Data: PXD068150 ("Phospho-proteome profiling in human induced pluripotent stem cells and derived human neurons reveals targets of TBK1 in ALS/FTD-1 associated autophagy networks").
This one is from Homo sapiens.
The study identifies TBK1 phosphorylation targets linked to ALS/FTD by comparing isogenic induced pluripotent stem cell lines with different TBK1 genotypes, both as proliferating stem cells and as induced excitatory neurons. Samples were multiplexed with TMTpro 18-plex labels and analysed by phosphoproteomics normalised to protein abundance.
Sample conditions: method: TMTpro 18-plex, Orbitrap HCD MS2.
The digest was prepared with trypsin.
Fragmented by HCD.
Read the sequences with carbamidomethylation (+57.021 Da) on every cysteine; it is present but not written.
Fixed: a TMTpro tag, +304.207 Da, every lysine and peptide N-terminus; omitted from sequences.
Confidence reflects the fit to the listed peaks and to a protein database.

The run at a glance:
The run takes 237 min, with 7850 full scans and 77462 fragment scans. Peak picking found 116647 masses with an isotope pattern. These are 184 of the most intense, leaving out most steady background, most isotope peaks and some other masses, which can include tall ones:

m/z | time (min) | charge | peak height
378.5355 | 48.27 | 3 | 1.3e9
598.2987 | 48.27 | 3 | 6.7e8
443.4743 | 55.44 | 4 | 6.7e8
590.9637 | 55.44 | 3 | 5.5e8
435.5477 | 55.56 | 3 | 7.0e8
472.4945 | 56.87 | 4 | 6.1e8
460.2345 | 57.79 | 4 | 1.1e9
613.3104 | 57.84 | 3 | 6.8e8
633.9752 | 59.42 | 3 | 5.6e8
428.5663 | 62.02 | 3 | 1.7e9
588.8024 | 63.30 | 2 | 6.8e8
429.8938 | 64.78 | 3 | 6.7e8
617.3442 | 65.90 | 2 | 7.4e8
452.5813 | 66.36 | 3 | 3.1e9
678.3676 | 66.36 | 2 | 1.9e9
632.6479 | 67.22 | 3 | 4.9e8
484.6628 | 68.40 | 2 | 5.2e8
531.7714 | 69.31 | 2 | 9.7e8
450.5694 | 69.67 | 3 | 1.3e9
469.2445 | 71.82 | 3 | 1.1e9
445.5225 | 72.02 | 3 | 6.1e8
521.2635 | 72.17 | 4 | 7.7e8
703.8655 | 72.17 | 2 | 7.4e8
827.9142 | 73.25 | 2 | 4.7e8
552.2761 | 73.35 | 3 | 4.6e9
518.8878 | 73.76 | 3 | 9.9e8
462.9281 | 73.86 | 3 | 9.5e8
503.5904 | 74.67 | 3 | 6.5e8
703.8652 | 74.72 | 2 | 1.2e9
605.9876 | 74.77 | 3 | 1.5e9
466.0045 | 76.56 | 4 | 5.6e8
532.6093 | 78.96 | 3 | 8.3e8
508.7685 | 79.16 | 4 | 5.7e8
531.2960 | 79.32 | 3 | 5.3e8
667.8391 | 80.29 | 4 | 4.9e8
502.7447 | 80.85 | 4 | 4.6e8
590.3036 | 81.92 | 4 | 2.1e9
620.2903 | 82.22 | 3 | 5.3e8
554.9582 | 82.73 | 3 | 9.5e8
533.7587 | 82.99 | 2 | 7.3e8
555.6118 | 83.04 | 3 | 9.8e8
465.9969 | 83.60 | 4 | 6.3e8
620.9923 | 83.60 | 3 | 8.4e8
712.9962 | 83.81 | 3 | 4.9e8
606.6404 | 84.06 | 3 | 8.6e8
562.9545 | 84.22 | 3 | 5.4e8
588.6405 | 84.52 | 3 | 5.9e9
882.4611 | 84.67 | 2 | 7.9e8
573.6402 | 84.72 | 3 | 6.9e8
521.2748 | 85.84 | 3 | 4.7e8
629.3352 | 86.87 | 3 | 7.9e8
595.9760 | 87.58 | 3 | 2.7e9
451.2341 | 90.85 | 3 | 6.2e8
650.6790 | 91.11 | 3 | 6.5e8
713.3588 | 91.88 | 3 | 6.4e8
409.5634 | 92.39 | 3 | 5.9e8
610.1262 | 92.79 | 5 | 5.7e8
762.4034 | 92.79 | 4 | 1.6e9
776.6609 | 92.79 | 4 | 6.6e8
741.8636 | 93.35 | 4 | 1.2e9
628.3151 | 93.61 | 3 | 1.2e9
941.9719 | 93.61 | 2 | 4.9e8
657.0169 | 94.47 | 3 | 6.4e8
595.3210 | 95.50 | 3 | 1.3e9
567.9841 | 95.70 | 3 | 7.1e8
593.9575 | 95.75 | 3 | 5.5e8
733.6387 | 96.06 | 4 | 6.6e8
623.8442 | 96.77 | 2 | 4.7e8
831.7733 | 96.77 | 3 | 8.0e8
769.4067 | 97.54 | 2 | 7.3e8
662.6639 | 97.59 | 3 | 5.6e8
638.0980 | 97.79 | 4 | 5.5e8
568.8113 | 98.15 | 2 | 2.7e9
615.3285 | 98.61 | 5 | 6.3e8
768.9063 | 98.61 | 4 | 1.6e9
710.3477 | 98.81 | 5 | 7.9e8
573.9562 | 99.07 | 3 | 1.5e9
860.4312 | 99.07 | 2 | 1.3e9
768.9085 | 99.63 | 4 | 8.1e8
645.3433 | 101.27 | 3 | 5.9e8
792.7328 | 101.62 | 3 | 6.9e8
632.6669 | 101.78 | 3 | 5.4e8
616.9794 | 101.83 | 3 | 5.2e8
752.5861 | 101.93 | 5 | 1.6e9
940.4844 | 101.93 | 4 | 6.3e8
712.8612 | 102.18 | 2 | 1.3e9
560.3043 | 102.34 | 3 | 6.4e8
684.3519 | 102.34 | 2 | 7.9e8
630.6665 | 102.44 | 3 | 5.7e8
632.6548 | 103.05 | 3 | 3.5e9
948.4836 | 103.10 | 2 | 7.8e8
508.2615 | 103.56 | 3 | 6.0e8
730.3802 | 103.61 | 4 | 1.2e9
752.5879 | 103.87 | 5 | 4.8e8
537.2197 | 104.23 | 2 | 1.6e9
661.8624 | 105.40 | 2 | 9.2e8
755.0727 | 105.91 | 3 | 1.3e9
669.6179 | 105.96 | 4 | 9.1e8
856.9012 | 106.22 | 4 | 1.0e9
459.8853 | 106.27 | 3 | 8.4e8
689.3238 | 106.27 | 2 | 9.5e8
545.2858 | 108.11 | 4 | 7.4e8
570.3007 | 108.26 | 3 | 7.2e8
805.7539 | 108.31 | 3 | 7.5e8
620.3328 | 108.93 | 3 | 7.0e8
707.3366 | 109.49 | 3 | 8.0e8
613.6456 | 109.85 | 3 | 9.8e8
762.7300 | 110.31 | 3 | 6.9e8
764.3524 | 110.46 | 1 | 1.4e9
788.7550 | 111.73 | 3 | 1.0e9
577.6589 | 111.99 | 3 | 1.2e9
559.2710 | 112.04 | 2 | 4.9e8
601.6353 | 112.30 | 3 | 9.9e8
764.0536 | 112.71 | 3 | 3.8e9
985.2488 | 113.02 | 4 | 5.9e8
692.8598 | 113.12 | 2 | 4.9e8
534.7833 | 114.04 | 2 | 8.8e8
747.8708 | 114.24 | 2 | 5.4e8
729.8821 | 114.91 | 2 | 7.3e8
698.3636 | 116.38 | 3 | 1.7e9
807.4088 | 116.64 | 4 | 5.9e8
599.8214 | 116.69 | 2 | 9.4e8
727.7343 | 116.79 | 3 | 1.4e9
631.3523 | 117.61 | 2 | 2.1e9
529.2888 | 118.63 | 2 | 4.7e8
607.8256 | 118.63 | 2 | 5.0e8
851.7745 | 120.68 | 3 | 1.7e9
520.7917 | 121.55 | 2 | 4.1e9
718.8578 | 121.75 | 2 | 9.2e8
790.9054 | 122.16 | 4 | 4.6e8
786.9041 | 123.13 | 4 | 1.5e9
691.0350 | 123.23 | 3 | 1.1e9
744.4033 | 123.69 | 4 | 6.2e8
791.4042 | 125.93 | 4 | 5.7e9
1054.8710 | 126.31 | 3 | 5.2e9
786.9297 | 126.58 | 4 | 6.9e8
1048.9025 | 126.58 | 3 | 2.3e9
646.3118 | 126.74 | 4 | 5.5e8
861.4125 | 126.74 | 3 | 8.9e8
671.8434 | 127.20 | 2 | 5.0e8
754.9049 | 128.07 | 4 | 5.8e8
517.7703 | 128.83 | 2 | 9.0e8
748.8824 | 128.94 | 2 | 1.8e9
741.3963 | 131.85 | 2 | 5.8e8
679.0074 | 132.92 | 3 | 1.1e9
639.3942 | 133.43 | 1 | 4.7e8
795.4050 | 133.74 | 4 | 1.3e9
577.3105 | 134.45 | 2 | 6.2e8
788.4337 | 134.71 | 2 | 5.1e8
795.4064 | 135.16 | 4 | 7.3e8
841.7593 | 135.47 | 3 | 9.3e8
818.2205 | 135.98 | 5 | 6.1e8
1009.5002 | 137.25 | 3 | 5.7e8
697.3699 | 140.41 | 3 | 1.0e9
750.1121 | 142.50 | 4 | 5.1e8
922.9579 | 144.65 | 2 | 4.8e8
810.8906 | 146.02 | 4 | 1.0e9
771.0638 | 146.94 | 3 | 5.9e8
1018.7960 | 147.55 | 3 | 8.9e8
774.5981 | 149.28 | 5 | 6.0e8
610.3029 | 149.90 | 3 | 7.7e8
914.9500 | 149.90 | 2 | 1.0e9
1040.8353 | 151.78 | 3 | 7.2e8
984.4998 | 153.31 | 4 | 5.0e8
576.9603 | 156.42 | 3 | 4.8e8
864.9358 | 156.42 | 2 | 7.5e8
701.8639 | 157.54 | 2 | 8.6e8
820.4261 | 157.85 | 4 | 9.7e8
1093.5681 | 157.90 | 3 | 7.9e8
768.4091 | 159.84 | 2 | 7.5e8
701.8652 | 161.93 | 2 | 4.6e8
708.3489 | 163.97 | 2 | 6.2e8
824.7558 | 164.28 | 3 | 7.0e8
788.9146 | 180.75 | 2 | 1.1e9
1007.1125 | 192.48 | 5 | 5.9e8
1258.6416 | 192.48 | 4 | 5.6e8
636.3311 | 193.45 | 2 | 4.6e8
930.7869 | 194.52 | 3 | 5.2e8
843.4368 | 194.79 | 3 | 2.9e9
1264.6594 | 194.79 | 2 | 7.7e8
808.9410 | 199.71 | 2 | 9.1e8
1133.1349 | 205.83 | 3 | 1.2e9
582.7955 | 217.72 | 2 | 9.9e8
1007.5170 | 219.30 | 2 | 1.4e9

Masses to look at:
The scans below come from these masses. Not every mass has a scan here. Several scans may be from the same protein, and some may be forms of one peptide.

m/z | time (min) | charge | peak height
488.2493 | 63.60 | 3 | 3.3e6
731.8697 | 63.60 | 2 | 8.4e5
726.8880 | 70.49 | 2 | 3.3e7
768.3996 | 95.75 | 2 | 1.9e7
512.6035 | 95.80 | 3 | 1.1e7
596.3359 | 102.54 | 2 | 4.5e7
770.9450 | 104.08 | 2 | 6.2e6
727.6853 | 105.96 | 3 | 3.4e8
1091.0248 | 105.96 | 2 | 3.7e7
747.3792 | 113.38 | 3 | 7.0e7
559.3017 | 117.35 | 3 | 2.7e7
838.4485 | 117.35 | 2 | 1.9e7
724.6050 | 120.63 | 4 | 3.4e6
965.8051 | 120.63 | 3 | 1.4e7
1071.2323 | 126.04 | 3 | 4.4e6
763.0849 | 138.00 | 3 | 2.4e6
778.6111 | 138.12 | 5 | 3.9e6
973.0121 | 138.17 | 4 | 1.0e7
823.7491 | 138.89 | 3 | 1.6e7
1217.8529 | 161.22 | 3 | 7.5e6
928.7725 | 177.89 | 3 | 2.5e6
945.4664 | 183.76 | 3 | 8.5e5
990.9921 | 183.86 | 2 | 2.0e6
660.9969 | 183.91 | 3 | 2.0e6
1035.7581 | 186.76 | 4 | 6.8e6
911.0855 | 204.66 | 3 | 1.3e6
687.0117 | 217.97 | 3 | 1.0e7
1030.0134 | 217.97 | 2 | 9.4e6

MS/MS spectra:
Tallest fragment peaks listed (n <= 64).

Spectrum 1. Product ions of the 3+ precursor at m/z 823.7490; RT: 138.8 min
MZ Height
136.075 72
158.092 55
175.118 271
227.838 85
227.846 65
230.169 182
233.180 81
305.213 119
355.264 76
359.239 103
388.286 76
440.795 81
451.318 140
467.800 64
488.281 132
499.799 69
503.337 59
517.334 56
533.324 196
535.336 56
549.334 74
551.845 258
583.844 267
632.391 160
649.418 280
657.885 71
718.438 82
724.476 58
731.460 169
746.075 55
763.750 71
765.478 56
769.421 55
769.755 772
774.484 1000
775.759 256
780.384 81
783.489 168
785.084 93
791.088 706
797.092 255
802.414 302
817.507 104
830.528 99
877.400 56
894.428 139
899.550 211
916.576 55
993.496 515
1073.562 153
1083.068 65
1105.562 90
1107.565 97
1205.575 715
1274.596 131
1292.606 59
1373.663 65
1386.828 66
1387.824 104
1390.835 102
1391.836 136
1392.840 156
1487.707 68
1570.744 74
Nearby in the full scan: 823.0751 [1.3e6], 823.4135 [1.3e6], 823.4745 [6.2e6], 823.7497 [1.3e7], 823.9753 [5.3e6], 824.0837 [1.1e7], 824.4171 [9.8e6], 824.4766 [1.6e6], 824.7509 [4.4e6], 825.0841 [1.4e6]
Ions assigned:
ion	m/z
y1	175.118
y3	359.239
y4	488.281
y6	780.384
y7	894.428
y8	993.496
y10	1205.575
b3++	499.799
b4++	549.334
y1-NH3	158.092
y7-NH3	877.400
y11-H3PO4	1274.596
y12-H3PO4	1373.663
y13-H3PO4	1487.707
b5-H3PO4++	583.844
p-H3PO4+++	791.088
p-CH4SO+++	802.414
imm Y	136.075
whole tag	305.213
Rank 1: KM[Oxidation]NVS[Phospho]PDVNYEELAR - firm
Protein: 26S proteasome regulatory subunit 6A (PSMC3, P17980)

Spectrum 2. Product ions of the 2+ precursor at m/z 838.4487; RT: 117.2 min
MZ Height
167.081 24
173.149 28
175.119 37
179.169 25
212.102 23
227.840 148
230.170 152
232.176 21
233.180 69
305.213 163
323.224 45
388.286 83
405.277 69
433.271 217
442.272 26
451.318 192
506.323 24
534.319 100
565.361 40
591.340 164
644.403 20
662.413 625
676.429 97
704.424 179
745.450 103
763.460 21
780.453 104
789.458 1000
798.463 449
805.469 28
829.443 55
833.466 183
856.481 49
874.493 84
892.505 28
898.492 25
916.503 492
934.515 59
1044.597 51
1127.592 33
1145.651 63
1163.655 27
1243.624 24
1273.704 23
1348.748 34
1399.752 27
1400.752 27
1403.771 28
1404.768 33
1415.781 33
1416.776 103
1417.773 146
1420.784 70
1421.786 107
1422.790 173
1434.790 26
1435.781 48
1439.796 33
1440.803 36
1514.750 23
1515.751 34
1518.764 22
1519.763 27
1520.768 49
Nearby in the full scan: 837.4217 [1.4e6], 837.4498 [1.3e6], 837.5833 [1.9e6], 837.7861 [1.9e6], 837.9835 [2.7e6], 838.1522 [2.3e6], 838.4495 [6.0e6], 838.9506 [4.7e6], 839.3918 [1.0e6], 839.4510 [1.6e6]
Ions assigned:
ion	m/z
y1	451.318
y2	565.361
y3	662.413
y8	1243.624
b1	433.271
b2	534.319
b3	591.340
b4	704.424
b5	833.466
y3-H2O	644.403
y4-H3PO4	745.450
y5-H3PO4	874.493
y7-H3PO4	1044.597
y8-H3PO4	1145.651
b6-H3PO4	916.503
b8-H3PO4	1127.592
a1	405.277
a2	506.323
a4	676.429
a5	805.469
p-H3PO4++	789.458
p-H2O++	829.443
int. PN	212.102
whole tag	305.213
Rank 1: QTGIET[Phospho]PNK - firm
Protein: Nuclear pore complex protein Nup153 (NUP153, P49790)

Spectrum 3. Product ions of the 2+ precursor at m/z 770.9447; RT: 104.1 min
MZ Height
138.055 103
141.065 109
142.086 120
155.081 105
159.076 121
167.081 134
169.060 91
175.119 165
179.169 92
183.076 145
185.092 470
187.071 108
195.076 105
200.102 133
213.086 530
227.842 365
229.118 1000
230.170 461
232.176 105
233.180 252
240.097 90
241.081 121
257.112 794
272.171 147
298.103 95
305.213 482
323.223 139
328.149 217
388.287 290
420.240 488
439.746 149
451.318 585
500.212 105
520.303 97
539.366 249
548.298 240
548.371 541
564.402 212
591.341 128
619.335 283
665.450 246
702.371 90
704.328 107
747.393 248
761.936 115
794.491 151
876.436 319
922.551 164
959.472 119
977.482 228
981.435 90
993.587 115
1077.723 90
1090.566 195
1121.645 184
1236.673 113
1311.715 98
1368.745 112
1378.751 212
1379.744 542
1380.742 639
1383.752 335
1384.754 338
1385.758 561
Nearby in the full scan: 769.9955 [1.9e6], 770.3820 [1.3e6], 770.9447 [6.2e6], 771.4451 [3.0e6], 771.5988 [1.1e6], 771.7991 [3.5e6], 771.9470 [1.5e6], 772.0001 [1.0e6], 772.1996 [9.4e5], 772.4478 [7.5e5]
Ions assigned:
ion	m/z
y1	451.318
y2	564.402
y3	665.450
y4	794.491
y5	922.551
y6	993.587
y7	1121.645
b1	420.240
b2	548.298
b3	619.335
b4	747.393
b5	876.436
b6	977.482
b7	1090.566
b6-H2O	959.472
a2	520.303
a3	591.341
p-H2O++	761.936
whole tag	305.213
Rank 1: DQAQETLK - firm
Protein: Alkaline phosphatase, tissue-nonspecific isozyme (ALPL, P05186)

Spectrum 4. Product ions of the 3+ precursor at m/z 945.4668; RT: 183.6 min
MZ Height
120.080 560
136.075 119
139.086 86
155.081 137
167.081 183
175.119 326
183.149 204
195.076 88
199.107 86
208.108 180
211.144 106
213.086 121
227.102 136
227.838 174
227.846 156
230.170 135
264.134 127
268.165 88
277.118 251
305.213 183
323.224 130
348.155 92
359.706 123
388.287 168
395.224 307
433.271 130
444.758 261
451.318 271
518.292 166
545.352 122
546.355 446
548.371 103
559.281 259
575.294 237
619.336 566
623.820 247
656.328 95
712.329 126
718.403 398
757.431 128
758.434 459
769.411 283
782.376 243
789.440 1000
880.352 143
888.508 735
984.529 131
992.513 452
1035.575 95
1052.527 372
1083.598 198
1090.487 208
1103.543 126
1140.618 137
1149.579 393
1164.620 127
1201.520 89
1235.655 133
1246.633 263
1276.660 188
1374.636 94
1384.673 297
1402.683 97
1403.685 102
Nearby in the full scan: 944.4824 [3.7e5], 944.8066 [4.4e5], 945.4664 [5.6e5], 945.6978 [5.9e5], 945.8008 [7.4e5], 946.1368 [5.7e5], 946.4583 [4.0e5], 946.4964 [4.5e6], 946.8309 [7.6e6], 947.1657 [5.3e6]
Ions assigned:
ion	m/z
y1	175.119
y5	656.328
y6	769.411
y9	1052.527
y10	1149.579
y10++	575.294
y11	1246.633
y11++	623.820
b1	433.271
b3	619.336
b4	718.403
b5	789.440
b6	888.508
b7	1035.575
b8	1164.620
b9	1235.655
y13-H3PO4	1402.683
int. FE	277.118
int. FEA	348.155
imm F	120.080
whole tag	305.213
y13-H3PO4 isotope	1403.685
Rank 1: QADVAVFEAVSS[Phospho]PPPADLCHALR - good; or QADVAVFEAVS[Phospho]SPPPADLCHALR - speculative
The fragments leave the site open.
Protein: Elongation factor 1-beta (EEF1B2, P24534)

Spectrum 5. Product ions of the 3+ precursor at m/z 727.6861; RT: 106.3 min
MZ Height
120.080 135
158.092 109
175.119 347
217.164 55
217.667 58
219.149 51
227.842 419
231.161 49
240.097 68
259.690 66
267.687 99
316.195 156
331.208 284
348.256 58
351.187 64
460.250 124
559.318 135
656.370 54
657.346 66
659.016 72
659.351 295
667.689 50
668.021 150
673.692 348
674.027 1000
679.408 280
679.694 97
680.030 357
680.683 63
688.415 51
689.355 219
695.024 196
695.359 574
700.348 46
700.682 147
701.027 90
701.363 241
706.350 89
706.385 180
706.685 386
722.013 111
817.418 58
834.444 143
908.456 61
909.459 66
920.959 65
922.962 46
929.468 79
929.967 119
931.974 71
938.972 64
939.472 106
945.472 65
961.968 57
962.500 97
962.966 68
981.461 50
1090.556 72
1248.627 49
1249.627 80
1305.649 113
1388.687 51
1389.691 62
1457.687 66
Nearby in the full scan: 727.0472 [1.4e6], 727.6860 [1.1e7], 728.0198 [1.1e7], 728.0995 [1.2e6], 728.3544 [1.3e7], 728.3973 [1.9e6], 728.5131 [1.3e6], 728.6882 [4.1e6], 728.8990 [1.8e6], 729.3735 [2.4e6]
Ions assigned:
ion	m/z
y1	175.119
y3	331.208
y4	460.250
y5	559.318
y6	706.385
y7	834.444
y8	962.500
y9	1090.556
y11	1248.627
y12	1305.649
b1++	231.161
y1-NH3	158.092
y6-NH3	689.355
y7-NH3	817.418
y8-NH3	945.472
y13-CH4SO	1388.687
b3-H3PO4++	316.195
b9-H3PO4	1249.627
a3	701.363
p-H3PO4+++	695.024
p-CH4SO+++	706.350
p-NH3+++	722.013
imm F	120.080
y13-CH4SO isotope	1389.691
Rank 1: RTS[Phospho]M[Oxidation]GGTQQQFVEGVR - fair; or RT[Phospho]SM[Oxidation]GGTQQQFVEGVR - speculative
The fragments leave the site open.
Protein: Catenin beta-1 (CTNNB1, P35222)

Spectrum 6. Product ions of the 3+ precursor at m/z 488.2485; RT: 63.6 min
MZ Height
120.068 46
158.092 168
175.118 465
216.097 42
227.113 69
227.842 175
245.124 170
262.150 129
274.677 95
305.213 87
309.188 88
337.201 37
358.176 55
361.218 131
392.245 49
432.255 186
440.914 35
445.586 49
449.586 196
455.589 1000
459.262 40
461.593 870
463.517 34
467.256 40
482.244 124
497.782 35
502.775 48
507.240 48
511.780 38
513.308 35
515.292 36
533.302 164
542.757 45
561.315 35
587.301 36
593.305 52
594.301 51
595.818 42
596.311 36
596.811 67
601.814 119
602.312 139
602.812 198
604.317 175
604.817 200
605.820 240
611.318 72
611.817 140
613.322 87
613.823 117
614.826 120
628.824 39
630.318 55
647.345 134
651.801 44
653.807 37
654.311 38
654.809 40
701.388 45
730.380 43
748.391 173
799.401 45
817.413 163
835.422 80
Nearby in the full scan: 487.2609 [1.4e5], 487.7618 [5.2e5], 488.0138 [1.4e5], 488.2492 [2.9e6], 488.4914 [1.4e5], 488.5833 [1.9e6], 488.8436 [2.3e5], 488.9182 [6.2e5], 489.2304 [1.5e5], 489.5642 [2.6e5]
Ions assigned:
ion	m/z
y1	175.118
y2	262.150
y3	361.218
y4	432.255
y5	533.302
y6	647.345
y7	748.391
b1	392.245
b2++	274.677
b3++	358.176
y1-NH3	158.092
y2-NH3	245.124
y5-H2O	515.292
y6-NH3	630.318
y7-H2O	730.380
y8-H3PO4	817.413
b3-H3PO4++	309.188
b6-H3PO4++	467.256
b6-H2O++	507.240
b7-H3PO4++	502.775
b7-H2O++	542.757
b9-H3PO4++	595.818
p-H3PO4+++	455.589
p-H2O+++	482.244
int. TN	216.097
whole tag	305.213
Rank 1: SRS[Phospho]TNTAVSR - good; or S[Phospho]RSTNTAVSR - speculative
The fragments leave the site open.
Protein: Arginine and glutamate-rich protein 1 (ARGLU1, Q9NWB6)

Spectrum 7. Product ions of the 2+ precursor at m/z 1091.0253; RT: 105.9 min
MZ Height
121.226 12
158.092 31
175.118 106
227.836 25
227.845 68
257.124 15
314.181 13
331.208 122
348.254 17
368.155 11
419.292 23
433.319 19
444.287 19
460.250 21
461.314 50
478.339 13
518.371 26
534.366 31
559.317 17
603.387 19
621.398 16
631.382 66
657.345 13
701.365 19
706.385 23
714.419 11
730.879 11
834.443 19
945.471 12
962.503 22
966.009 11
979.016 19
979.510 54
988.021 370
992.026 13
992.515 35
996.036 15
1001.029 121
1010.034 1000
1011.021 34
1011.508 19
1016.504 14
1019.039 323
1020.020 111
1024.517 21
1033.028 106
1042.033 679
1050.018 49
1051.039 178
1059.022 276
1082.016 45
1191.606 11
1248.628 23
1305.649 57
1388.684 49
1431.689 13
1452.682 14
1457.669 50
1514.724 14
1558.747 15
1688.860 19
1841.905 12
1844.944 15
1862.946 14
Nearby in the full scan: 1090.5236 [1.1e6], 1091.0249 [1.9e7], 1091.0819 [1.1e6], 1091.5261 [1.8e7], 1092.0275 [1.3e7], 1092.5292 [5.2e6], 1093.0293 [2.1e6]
Ions assigned:
ion	m/z
y1	175.118
y3	331.208
y4	460.250
y5	559.317
y6	706.385
y7	834.443
y8	962.503
y10	1191.606
y11	1248.628
y12	1305.649
y13	1452.682
b1	461.314
y1-NH3	158.092
y3-NH3	314.181
y8-NH3	945.471
y13-CH4SO	1388.684
b3-H3PO4	631.382
a1	433.319
a2	534.366
a3	701.365
p-H3PO4++	1042.033
p-CH4SO++	1059.022
p-H2O++	1082.016
Rank 1: RTS[Phospho]M[Oxidation]GGTQQQFVEGVR - fair; or RT[Phospho]SM[Oxidation]GGTQQQFVEGVR - speculative
The fragments leave the site open.
Protein: Catenin beta-1 (CTNNB1, P35222)

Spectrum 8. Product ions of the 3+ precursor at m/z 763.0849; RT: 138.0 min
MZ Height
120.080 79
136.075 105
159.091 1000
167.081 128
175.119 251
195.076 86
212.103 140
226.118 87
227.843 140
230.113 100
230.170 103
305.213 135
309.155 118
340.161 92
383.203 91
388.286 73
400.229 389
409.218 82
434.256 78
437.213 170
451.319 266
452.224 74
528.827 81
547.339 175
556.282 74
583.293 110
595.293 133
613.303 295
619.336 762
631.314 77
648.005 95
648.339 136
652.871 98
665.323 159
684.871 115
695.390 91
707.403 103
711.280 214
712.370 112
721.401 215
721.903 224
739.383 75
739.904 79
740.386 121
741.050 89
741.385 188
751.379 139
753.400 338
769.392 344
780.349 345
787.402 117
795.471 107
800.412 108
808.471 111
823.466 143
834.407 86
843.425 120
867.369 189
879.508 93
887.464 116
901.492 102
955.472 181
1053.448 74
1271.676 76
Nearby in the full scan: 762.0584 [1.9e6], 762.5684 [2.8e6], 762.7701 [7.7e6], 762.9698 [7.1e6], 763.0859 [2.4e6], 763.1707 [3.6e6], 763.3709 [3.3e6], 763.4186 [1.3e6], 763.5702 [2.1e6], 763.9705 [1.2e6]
Ions assigned:
ion	m/z
y1	451.319
y3	695.390
y4	808.471
y5	879.508
b1	434.256
b2	547.339
b5	901.492
b8	1271.676
b10++	740.386
y9-H2O++	684.871
whole tag	305.213
Rank 1: ELPEQLQEHAIEDK - good
Protein: Scaffold attachment factor B1 (SAFB, Q15424)

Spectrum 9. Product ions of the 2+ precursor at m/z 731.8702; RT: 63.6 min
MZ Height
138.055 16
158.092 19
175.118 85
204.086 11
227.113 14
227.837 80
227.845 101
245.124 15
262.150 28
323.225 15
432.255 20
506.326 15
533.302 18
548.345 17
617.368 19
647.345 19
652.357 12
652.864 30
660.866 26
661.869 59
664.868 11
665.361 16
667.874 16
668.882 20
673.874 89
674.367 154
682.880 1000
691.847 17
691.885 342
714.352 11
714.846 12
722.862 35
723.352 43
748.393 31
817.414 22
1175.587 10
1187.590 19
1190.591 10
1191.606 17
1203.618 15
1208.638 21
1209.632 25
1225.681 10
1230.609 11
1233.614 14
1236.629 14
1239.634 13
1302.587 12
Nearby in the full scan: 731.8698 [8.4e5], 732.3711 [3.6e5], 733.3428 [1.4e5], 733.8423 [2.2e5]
Same neutral mass as scan 6, at another charge and at about the same time. Shared peaks include scan 6's y1, y2, y4, y5, y6 and y7.
Ions assigned:
ion	m/z
y1	175.118
y2	262.150
y4	432.255
y5	533.302
y6	647.345
y7	748.393
b2	548.345
y1-NH3	158.092
y2-NH3	245.124
y8-H3PO4	817.414
b3-H3PO4	617.368
p-H3PO4++	682.880
p-H2O++	722.862
p-NH3++	723.352
Rank 1: SRS[Phospho]TNTAVSR - good
Protein: Arginine and glutamate-rich protein 1 (ARGLU1, Q9NWB6)

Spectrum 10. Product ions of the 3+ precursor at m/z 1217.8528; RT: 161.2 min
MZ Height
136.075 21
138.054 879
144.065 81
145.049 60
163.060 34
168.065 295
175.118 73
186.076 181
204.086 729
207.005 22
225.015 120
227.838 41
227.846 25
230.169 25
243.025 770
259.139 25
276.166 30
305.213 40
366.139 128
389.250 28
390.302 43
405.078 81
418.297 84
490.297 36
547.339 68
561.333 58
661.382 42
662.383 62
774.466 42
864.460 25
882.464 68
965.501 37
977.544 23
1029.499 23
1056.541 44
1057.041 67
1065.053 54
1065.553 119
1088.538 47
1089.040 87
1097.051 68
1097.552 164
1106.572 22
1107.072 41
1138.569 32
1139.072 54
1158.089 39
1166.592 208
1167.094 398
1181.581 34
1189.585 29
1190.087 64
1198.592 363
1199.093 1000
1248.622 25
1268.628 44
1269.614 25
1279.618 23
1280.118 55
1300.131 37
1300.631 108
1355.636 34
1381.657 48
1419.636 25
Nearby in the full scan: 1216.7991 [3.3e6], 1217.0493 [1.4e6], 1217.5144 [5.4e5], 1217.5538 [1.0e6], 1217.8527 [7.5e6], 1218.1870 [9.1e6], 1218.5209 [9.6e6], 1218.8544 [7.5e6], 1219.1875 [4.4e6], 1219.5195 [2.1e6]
Ions assigned: none
Rank 1: no reliable match

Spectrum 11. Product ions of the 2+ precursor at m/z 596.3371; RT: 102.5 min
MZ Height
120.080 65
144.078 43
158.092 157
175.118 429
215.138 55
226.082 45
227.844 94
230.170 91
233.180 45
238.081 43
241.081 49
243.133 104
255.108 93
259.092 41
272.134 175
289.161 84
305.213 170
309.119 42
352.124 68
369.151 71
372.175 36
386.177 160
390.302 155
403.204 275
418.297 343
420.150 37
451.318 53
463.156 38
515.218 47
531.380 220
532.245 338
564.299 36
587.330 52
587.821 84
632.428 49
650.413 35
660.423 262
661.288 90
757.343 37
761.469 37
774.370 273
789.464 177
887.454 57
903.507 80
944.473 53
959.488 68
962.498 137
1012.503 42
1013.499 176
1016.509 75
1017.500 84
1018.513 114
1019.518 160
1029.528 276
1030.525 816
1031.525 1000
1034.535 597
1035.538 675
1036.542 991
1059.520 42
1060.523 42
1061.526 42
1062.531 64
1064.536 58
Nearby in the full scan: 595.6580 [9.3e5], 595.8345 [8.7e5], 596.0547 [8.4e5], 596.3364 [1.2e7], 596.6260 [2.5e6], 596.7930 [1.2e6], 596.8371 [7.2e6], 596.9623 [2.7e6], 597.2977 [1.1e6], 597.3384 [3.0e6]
Ions assigned:
ion	m/z
y1	175.118
y2	289.161
y3	403.204
y4	532.245
y5	661.288
y6	774.370
b1	418.297
b2	531.380
b3	660.423
b4	789.464
b5	903.507
y1-NH3	158.092
y2-NH3	272.134
y3-NH3	386.177
y4-NH3	515.218
y6-NH3	757.343
a1	390.302
a3	632.428
a4	761.469
p-H2O++	587.330
p-NH3++	587.821
int. LEE	372.175
whole tag	305.213
Rank 1: ILEENNR - firm
Protein: Arginine and glutamate-rich protein 1 (ARGLU1, Q9NWB6)

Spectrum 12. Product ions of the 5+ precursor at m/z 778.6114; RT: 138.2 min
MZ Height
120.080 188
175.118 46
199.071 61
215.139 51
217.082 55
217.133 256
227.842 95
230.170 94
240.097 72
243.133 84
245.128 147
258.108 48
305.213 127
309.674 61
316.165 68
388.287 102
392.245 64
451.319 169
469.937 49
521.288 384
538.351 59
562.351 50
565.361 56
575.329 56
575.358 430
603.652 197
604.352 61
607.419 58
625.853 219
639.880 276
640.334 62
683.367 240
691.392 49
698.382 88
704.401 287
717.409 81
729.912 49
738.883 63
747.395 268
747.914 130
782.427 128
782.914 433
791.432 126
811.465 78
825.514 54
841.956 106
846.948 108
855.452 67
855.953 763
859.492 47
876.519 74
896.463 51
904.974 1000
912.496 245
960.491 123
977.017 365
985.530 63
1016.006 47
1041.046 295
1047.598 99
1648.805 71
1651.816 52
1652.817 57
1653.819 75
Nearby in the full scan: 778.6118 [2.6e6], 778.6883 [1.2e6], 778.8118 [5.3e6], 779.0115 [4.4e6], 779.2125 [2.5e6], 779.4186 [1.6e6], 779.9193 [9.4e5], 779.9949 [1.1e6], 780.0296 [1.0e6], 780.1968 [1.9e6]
Ions assigned:
ion	m/z
y1	451.319
y2	607.419
y5	876.519
y8++	575.329
y9++	625.853
y10++	683.367
y11++	747.395
y12++	782.914
y14++	904.974
y14+++	603.652
b1	392.245
b2	521.288
b4	717.409
b5++	575.358
b6++	639.880
b7++	704.401
b8++	747.914
b9++	791.432
b10++	855.953
b11++	912.496
b12++	977.017
b13++	1041.046
y5-NH3	859.492
y11-NH3++	738.883
y14-NH3++	896.463
y15-NH3++	960.491
b9-H2O++	782.427
b10-H2O++	846.948
int. ES-H2O	199.071
int. EL-CO	215.139
int. ES	217.082
int. PF-CO	217.133
int. EQ-H2O	240.097
int. EL	243.133
int. PF	245.128
int. EQ	258.108
int. PFA	316.165
int. KE	562.351
int. KEE	691.392
imm F	120.080
whole tag	305.213
Rank 1: SEPVKEESSELEQPFAQDTSSVGPDRK - firm
Protein: Scaffold attachment factor B1 (SAFB, Q15424) (or a close relative)

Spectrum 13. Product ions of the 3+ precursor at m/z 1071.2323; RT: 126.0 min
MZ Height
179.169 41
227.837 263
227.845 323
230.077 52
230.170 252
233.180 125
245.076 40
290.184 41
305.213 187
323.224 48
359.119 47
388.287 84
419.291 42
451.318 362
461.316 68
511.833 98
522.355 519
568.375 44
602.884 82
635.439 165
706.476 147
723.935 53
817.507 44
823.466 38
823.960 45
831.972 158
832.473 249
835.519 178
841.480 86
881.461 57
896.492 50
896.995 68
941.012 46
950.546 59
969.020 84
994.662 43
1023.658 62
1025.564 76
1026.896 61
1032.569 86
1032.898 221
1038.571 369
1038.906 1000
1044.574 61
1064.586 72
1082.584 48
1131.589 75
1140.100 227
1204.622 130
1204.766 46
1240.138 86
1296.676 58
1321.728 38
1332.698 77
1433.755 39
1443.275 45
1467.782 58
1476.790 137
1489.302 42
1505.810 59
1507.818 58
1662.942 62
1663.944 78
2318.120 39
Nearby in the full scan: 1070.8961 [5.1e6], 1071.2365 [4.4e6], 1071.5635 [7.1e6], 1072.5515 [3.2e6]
Ions assigned:
ion	m/z
y1	451.318
y2	522.355
y3	635.439
y4	706.476
y5	835.519
y6	950.546
y7	1064.586
y10	1321.728
b1	461.316
b3++	511.833
b4++	568.375
y5-H2O	817.507
b5-H3PO4	1204.766
b5-H3PO4++	602.884
b7-H3PO4++	723.935
b9-H3PO4	1662.942
b9-H3PO4++	831.972
b10-H3PO4++	896.492
a3	994.662
int. NDE	359.119
whole tag	305.213
b9-H3PO4++ isotope	832.473
b10-H3PO4++ isotope	896.995
b9-H3PO4 isotope	1663.944
Rank 1: RKELS[Phospho]QNTDESGLNDEAIAK as its M+1 isotope - tentative; or RKELS[Phospho]QN[Deamidated]TDESGLNDEAIAK - speculative; or RKELS[Phospho]QNTDESGLN[Deamidated]DEAIAK - speculative; or RKELS[Phospho]Q[Deamidated]NTDESGLNDEAIAK - speculative
The 1 Da shift has two readings: isotope or deamidation.
Protein: Replication factor C subunit 1 (RFC1, P35251)

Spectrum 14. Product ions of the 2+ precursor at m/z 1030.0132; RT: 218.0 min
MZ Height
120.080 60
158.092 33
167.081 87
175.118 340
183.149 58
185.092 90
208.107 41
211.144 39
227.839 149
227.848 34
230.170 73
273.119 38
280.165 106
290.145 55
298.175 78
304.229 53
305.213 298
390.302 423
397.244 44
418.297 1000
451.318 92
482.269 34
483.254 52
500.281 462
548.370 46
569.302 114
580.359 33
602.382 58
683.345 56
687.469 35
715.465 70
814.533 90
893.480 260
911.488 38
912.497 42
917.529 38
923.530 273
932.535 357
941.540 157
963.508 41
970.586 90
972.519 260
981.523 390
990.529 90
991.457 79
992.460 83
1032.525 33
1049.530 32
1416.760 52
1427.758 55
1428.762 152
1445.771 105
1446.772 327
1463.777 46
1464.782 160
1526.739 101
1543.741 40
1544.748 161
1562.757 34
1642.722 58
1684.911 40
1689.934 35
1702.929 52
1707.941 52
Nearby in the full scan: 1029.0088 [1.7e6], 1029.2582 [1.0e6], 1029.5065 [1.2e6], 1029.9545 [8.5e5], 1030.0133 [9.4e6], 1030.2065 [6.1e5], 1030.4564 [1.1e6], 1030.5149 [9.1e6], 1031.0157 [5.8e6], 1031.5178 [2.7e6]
Ions assigned:
ion	m/z
y1	175.118
y2	290.145
y4	500.281
y8	991.457
b1	418.297
b3	602.382
b4	715.465
b5	814.533
y1-NH3	158.092
y2-NH3	273.119
y4-H2O	482.269
y4-NH3	483.254
y5-H3PO4	569.302
y6-H3PO4	683.345
y8-H3PO4	893.480
y14-H3PO4	1543.741
b7-H3PO4	970.586
a1	390.302
a4	687.469
int. PS-H2O	167.081
int. PL-CO	183.149
int. PS	185.092
int. PL	211.144
int. PSI-H2O	280.165
int. PSI	298.175
int. PSIV	397.244
whole tag	305.213
y8 isotope	992.460
Rank 1: IPSIVSS[Phospho]PLNS[Phospho]PLDR - fair; or IPSIVS[Phospho]SPLNS[Phospho]PLDR - speculative
The fragments leave the site open.
Protein: Nuclear pore complex protein Nup153 (NUP153, P49790)

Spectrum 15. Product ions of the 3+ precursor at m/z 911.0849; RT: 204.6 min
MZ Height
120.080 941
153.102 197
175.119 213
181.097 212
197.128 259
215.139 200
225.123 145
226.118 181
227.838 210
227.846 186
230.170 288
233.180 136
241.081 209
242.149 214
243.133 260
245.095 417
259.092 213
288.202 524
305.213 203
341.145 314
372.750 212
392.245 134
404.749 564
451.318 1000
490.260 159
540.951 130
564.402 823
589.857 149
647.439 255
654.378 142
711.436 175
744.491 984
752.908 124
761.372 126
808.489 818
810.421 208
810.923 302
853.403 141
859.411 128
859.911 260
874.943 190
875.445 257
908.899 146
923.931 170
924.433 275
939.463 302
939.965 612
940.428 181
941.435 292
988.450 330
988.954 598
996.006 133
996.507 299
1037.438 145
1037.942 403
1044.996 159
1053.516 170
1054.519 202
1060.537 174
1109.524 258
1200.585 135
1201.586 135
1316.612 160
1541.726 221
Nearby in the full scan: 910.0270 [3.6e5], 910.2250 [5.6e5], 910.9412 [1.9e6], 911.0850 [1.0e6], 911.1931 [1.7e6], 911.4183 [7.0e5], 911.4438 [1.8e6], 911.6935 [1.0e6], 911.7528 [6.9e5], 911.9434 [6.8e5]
Ions assigned:
ion	m/z
y1	175.119
y2	288.202
y4	490.260
y7	853.403
y8	940.428
y9	1053.516
y10	1200.585
b1	392.245
imm F	120.080
whole tag	305.213
y9 isotope	1054.519
y10 isotope	1201.586
Rank 1: SSSGS[Phospho]SVQSPQDFLSFTDSDLR - speculative; or SSSGSS[Phospho]VQSPQDFLSFTDSDLR - speculative; or SS[Phospho]SGSSVQSPQDFLSFTDSDLR - speculative; or SSS[Phospho]GSSVQSPQDFLSFTDSDLR - speculative
The fragments leave the site open.
Protein: Protein AF-10 (MLLT10, P55197)

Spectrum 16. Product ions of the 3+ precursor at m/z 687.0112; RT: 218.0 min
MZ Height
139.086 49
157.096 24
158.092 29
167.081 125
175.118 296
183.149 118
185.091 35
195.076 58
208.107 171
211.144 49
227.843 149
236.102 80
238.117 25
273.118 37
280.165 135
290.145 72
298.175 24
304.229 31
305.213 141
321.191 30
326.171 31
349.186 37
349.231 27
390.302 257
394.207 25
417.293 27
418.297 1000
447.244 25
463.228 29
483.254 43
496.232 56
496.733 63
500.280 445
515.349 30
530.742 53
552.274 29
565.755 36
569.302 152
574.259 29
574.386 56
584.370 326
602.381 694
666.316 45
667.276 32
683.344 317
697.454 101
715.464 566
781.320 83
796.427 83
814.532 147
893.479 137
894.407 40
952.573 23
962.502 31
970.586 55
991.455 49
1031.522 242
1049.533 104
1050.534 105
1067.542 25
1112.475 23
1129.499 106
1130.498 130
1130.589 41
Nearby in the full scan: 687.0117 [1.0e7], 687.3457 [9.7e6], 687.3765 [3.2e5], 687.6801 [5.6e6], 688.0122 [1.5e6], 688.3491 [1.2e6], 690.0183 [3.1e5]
Ions assigned:
ion	m/z
y1	175.118
y2	290.145
y4	500.280
y5	667.276
y6	781.320
y7	894.407
y8	991.455
y8++	496.232
b1	418.297
b2	515.349
b3	602.381
b4	715.464
b5	814.532
y1-NH3	158.092
y2-NH3	273.118
y4-NH3	483.254
y5-H3PO4	569.302
y6-H3PO4	683.344
y7-H3PO4	796.427
y8-H3PO4	893.479
y8-H3PO4++	447.244
y9-H3PO4++	530.742
y10-H3PO4++	574.259
b3-H2O	584.370
b4-H2O	697.454
b7-H3PO4	970.586
a1	390.302
a3	574.386
int. PS-CO	157.096
int. PS-H2O	167.081
int. PL-CO	183.149
int. PS	185.091
int. PL	211.144
int. PSI-H2O	280.165
int. PSI	298.175
int. PLD	326.171
whole tag	305.213
y8++ isotope	496.733
Rank 1: IPSIVSS[Phospho]PLNS[Phospho]PLDR - good
Protein: Nuclear pore complex protein Nup153 (NUP153, P49790)

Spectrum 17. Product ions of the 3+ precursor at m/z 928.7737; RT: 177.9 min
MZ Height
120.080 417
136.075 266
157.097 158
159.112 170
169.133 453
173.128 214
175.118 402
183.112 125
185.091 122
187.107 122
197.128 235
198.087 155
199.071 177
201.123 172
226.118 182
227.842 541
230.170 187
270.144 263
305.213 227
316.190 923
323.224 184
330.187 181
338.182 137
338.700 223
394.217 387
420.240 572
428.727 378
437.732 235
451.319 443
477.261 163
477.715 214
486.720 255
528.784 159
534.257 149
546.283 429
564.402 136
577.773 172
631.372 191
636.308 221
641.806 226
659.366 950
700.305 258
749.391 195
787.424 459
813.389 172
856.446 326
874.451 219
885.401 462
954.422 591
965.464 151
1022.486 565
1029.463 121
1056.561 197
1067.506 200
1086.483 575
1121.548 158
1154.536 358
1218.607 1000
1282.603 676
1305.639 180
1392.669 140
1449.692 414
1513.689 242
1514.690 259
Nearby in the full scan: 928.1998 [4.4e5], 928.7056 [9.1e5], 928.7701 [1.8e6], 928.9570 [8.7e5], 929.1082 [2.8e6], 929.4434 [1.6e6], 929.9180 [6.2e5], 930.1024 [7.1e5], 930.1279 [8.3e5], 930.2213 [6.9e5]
Ions assigned:
ion	m/z
y1	175.118
y2	338.182
y5	700.305
y6	813.389
y8	1029.463
y9	1086.483
y11	1282.603
y11++	641.806
y14	1513.689
b1	420.240
b2	477.261
y5-CH4SO	636.308
y6-CH4SO	749.391
y8-CH4SO	965.464
y9-CH4SO	1022.486
y10-CH4SO	1121.548
y11-CH4SO	1218.607
y12-CH4SO	1305.639
y13-CH4SO	1392.669
y14-CH4SO	1449.692
b3-H2O	546.283
b4-H2O	659.366
b5-H2O	787.424
b6-H3PO4	874.451
b6-H2O	954.422
b7-H2O	1067.506
imm Y	136.075
whole tag	305.213
y14 isotope	1514.690
Rank 1: N[Deamidated]GSLQS[Phospho]LSVGSSPVGSEISM[Oxidation]QYR - good
Protein: Protein AF-10 (MLLT10, P55197)

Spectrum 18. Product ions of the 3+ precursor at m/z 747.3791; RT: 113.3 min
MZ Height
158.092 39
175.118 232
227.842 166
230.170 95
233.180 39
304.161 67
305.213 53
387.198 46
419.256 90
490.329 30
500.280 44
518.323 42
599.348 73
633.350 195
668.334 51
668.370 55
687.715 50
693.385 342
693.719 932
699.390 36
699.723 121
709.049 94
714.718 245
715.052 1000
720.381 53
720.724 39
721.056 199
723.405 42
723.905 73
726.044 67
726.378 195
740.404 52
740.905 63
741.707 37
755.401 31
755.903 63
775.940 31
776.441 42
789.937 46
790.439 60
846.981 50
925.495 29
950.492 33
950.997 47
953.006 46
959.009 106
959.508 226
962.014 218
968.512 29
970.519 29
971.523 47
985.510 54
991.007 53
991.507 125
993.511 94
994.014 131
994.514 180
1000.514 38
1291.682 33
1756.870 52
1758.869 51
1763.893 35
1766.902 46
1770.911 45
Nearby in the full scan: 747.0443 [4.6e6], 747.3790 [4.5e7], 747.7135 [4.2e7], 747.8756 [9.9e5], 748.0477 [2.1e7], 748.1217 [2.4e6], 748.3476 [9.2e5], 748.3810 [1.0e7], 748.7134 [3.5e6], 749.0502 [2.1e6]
Ions assigned:
ion	m/z
y1	175.118
y2	304.161
b1	419.256
b2	518.323
b3	633.350
b4	720.381
y1-NH3	158.092
y3-CH4SO	387.198
y4-CH4SO	500.280
y5-CH4SO	599.348
y9-H3PO4++	668.370
y11-H3PO4++	755.401
b9-H3PO4++	740.404
b10-H3PO4++	789.937
a2	490.329
p-H3PO4+++	714.718
p-CH4SO+++	726.044
p-NH3+++	741.707
whole tag	305.213
b9-H3PO4++ isotope	740.905
b10-H3PO4++ isotope	790.439
Rank 1: NVDSSGNKS[Phospho]VLM[Oxidation]ER - good; or NVDSS[Phospho]GNKSVLM[Oxidation]ER - speculative
The fragments leave the site open.
Protein: Scaffold attachment factor B1 (SAFB, Q15424)

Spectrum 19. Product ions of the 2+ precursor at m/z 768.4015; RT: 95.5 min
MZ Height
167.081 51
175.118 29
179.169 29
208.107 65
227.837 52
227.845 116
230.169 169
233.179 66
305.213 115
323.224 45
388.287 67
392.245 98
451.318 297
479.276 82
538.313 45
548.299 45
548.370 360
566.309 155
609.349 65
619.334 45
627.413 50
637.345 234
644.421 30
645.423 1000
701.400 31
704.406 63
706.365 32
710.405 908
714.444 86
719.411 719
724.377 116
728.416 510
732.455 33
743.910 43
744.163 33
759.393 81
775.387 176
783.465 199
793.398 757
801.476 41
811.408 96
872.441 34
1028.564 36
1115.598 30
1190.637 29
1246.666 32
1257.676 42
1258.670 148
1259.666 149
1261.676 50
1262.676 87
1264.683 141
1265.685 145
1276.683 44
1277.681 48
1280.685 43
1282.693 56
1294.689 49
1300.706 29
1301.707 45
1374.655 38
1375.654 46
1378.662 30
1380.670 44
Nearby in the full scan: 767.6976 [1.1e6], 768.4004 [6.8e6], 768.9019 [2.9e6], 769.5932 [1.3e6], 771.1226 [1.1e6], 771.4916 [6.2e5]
Ions assigned:
ion	m/z
y1	451.318
y2	548.370
y3	645.423
b1	392.245
b2	479.276
b3	566.309
b4	637.345
b5	724.377
y3-H2O	627.413
y4-H3PO4	714.444
y5-H3PO4	801.476
b3-H2O	548.299
b4-H2O	619.334
b5-H2O	706.365
b6-H3PO4	793.398
a3	538.313
a4	609.349
p-H3PO4++	719.411
p-H2O++	759.393
whole tag	305.213
Rank 1: SSSASS[Phospho]PPK - good
Protein: Methyl-CpG-binding protein 2 (MECP2, P51608)

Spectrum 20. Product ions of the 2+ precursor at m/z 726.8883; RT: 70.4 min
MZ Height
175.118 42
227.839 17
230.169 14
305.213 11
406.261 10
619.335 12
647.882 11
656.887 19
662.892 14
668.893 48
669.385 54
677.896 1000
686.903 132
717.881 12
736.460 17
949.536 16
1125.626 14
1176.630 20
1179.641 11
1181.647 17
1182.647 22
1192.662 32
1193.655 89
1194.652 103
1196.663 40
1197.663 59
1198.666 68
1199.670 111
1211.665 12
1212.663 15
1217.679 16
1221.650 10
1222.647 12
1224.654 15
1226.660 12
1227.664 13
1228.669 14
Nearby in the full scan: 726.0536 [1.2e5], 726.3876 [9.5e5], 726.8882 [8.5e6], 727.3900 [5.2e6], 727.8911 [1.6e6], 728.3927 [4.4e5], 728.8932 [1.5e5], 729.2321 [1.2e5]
Ions assigned:
ion	m/z
y1	175.118
y3	736.460
b1	406.261
y6-H3PO4	949.536
b4-H3PO4	619.335
p-H3PO4++	677.896
p-H2O++	717.881
whole tag	305.213
Rank 1: TSGS[Phospho]KER - tentative; or TS[Phospho]GSKER - tentative
The fragments leave the site open.
Protein: Scaffold attachment factor B1 (SAFB, Q15424)

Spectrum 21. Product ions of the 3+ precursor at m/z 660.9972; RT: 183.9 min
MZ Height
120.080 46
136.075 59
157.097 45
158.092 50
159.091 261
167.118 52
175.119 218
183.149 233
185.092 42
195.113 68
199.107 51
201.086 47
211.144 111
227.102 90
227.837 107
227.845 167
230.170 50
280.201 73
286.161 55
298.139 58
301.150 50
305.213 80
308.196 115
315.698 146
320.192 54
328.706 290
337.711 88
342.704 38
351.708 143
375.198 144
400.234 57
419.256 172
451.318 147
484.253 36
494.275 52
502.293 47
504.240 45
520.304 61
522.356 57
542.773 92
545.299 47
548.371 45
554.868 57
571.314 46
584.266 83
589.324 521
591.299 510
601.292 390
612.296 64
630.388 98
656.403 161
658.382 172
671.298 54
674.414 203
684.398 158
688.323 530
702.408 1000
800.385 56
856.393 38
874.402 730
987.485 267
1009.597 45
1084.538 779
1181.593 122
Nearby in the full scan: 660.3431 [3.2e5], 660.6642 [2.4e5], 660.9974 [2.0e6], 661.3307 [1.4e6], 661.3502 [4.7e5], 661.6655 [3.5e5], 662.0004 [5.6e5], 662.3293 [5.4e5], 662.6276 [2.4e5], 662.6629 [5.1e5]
Ions assigned:
ion	m/z
y1	175.119
y3	375.198
y4	504.240
y5	601.292
y5++	301.150
y6	688.323
y7	874.402
y8	987.485
y9	1084.538
y9++	542.773
y10	1181.593
y10++	591.299
b1	419.256
b2	520.304
b4	800.385
y1-NH3	158.092
y5-NH3	584.266
y6-NH3	671.298
y7-H2O	856.393
b2-H2O	502.293
b3-H3PO4	589.324
b4-H3PO4	702.408
b7-H3PO4	1009.597
int. SP-CO	157.097
int. PP-CO	167.118
int. LP-CO	183.149
int. SP	185.092
int. PP	195.113
int. PE-CO	199.107
int. EA	201.086
int. LP	211.144
int. PE	227.102
int. PEA	298.139
int. LPP	308.196
int. PLWS	484.253
int. PPLW	494.275
imm W	159.091
whole tag	305.213
Rank 1: NTS[Phospho]LPPLWSPEAER - good; or NT[Phospho]SLPPLWSPEAER - speculative
The fragments leave the site open.
Protein: Nuclear pore complex protein Nup153 (NUP153, P49790)

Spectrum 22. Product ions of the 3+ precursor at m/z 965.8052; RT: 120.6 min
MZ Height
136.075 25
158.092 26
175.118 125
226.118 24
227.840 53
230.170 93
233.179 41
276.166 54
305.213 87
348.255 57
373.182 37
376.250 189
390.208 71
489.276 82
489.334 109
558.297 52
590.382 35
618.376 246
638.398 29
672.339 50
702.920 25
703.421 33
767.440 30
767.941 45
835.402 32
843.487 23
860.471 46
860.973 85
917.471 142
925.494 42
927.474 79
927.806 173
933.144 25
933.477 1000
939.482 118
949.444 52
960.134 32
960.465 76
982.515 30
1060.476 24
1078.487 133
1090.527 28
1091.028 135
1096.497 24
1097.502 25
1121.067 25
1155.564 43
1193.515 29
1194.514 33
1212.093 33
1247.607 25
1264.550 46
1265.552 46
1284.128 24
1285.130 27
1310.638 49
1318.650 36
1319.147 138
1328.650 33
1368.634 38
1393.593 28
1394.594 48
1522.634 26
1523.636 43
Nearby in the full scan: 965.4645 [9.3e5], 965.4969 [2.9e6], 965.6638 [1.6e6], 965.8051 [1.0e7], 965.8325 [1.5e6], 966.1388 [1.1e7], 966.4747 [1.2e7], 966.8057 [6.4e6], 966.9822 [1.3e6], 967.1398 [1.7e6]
Ions assigned:
ion	m/z
y1	175.118
y2	276.166
y3	390.208
y4	489.276
b1	376.250
b2	489.334
b3	618.376
b5	843.487
b6++	638.398
b7++	702.920
b8++	767.440
b10++	860.471
y1-NH3	158.092
y3-NH3	373.182
y5-H3PO4	558.297
y6-H3PO4	672.339
y7-H3PO4	835.402
y8-H3PO4	949.444
y9-H3PO4	1078.487
y10-H3PO4	1193.515
y11-H3PO4	1264.550
y12-H3PO4	1393.593
y13-H3PO4	1522.634
y16-H3PO4++	1090.527
a1	348.255
a3	590.382
p-H3PO4+++	933.144
p-NH3+++	960.134
imm Y	136.075
whole tag	305.213
b7++ isotope	703.421
b8++ isotope	767.941
b10++ isotope	860.973
p-NH3+++ isotope	960.465
y10-H3PO4 isotope	1194.514
y11-H3PO4 isotope	1265.552
y13-H3PO4 isotope	1523.636
Rank 1: AIEPQKEEADENYNS[Phospho]VNTR - firm
Protein: Syntaxin-4 (STX4, Q12846)

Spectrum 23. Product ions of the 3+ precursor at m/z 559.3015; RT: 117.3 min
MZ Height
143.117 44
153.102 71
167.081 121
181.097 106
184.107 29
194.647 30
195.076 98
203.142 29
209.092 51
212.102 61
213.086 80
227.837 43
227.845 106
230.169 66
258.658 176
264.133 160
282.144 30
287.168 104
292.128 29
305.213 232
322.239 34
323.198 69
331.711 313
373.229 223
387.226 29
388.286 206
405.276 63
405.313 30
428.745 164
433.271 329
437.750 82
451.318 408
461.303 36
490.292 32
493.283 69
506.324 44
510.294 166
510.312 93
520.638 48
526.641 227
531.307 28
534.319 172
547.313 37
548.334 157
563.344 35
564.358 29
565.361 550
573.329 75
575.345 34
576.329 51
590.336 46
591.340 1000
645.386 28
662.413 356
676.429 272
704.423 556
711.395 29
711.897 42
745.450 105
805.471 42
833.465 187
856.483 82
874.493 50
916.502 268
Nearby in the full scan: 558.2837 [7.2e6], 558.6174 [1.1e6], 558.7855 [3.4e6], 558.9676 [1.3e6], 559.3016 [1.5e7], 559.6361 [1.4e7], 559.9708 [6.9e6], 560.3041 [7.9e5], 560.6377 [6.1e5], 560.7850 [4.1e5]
The same neutral mass as scan 2, at another charge and at about the same time. Recurring here: scan 2's b1, b2, b3, b4, b5, y1, y2 and y3.
Ions assigned:
ion	m/z
y1	451.318
y2	565.361
y3	662.413
y3++	331.711
b1	433.271
b2	534.319
b3	591.340
b4	704.423
b5	833.465
y2-NH3	548.334
y3-NH3	645.386
y3-NH3++	323.198
y4-H3PO4	745.450
y4-H3PO4++	373.229
y5-H3PO4	874.493
y5-H3PO4++	437.750
b3-H2O	573.329
b6-H3PO4	916.502
a1	405.276
a2	506.324
a3	563.344
a4	676.429
a5	805.471
p-H3PO4+++	526.641
int. PN-CO	184.107
int. PN	212.102
whole tag	305.213
Rank 1: QTGIET[Phospho]PNK - firm
Protein: Nuclear pore complex protein Nup153 (NUP153, P49790)

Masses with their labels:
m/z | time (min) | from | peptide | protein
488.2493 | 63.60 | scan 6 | SRS[Phospho]TNTAVSR (site uncertain) | ARGLU1
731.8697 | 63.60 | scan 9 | SRS[Phospho]TNTAVSR | ARGLU1
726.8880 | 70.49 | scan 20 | TSGS[Phospho]KER (site uncertain) | SAFB
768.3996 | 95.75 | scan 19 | SSSASS[Phospho]PPK | MECP2
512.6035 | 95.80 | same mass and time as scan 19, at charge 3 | SSSASS[Phospho]PPK | MECP2
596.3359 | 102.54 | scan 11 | ILEENNR | ARGLU1
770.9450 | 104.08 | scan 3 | DQAQETLK | ALPL
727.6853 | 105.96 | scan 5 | RTS[Phospho]M[Oxidation]GGTQQQFVEGVR (site uncertain) | CTNNB1
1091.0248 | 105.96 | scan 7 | RTS[Phospho]M[Oxidation]GGTQQQFVEGVR (site uncertain) | CTNNB1
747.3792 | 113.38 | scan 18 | NVDSSGNKS[Phospho]VLM[Oxidation]ER (site uncertain) | SAFB
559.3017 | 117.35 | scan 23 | QTGIET[Phospho]PNK | NUP153
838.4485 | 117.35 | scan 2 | QTGIET[Phospho]PNK | NUP153
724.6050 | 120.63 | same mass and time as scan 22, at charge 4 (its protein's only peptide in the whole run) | AIEPQKEEADENYNS[Phospho]VNTR | STX4 (rests on one peptide)
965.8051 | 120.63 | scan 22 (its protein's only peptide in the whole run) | AIEPQKEEADENYNS[Phospho]VNTR | STX4 (rests on one peptide)
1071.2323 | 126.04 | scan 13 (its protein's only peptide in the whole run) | RKELS[Phospho]QNTDESGLNDEAIAK as its M+1 isotope (uncertain) | RFC1 (rests on one peptide)
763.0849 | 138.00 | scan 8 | ELPEQLQEHAIEDK | SAFB
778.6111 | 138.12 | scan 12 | SEPVKEESSELEQPFAQDTSSVGPDRK | SAFB (or a close relative)
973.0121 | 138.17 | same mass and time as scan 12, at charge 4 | SEPVKEESSELEQPFAQDTSSVGPDRK | SAFB (or a close relative)
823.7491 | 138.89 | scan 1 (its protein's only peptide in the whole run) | KM[Oxidation]NVS[Phospho]PDVNYEELAR | PSMC3 (rests on one peptide)
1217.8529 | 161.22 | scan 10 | unassigned | -
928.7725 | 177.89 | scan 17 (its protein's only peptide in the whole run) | N[Deamidated]GSLQS[Phospho]LSVGSSPVGSEISM[Oxidation]QYR | MLLT10 (rests on one peptide)
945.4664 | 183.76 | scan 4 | QADVAVFEAVSS[Phospho]PPPADLCHALR (site uncertain) | EEF1B2
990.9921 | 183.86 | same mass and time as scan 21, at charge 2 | NTS[Phospho]LPPLWSPEAER (site uncertain) | NUP153
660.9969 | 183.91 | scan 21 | NTS[Phospho]LPPLWSPEAER (site uncertain) | NUP153
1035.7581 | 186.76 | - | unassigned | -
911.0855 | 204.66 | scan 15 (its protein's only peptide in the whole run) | SSSGS[Phospho]SVQSPQDFLSFTDSDLR (site uncertain) | MLLT10 (rests on one peptide)
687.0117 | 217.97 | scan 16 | IPSIVSS[Phospho]PLNS[Phospho]PLDR | NUP153
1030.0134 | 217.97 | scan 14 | IPSIVSS[Phospho]PLNS[Phospho]PLDR (site uncertain) | NUP153

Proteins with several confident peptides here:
- Scans 2, 14, 16, 21 and 23: 3 peptides of Nuclear pore complex protein Nup153 (NUP153, P49790). These scans cover residues 201-214, 328-342 and 694-702 of its 1475 residues.
- Scans 6, 9 and 11: 2 peptides of Arginine and glutamate-rich protein 1 (ARGLU1, Q9NWB6). These scans cover residues 58-67 and 204-210 of its 273 residues.
- Scans 8, 12, 18 and 20: 4 peptides of Scaffold attachment factor B1 (SAFB, Q15424). These scans cover residues 47-60, 173-186, 227-253 and 579-585 of its 915 residues. 1 of the peptides could also come from a close relative.
- Scans 15 and 17: 2 peptides of Protein AF-10 (MLLT10, P55197). These scans cover residues 362-383 and 525-547 of its 1068 residues.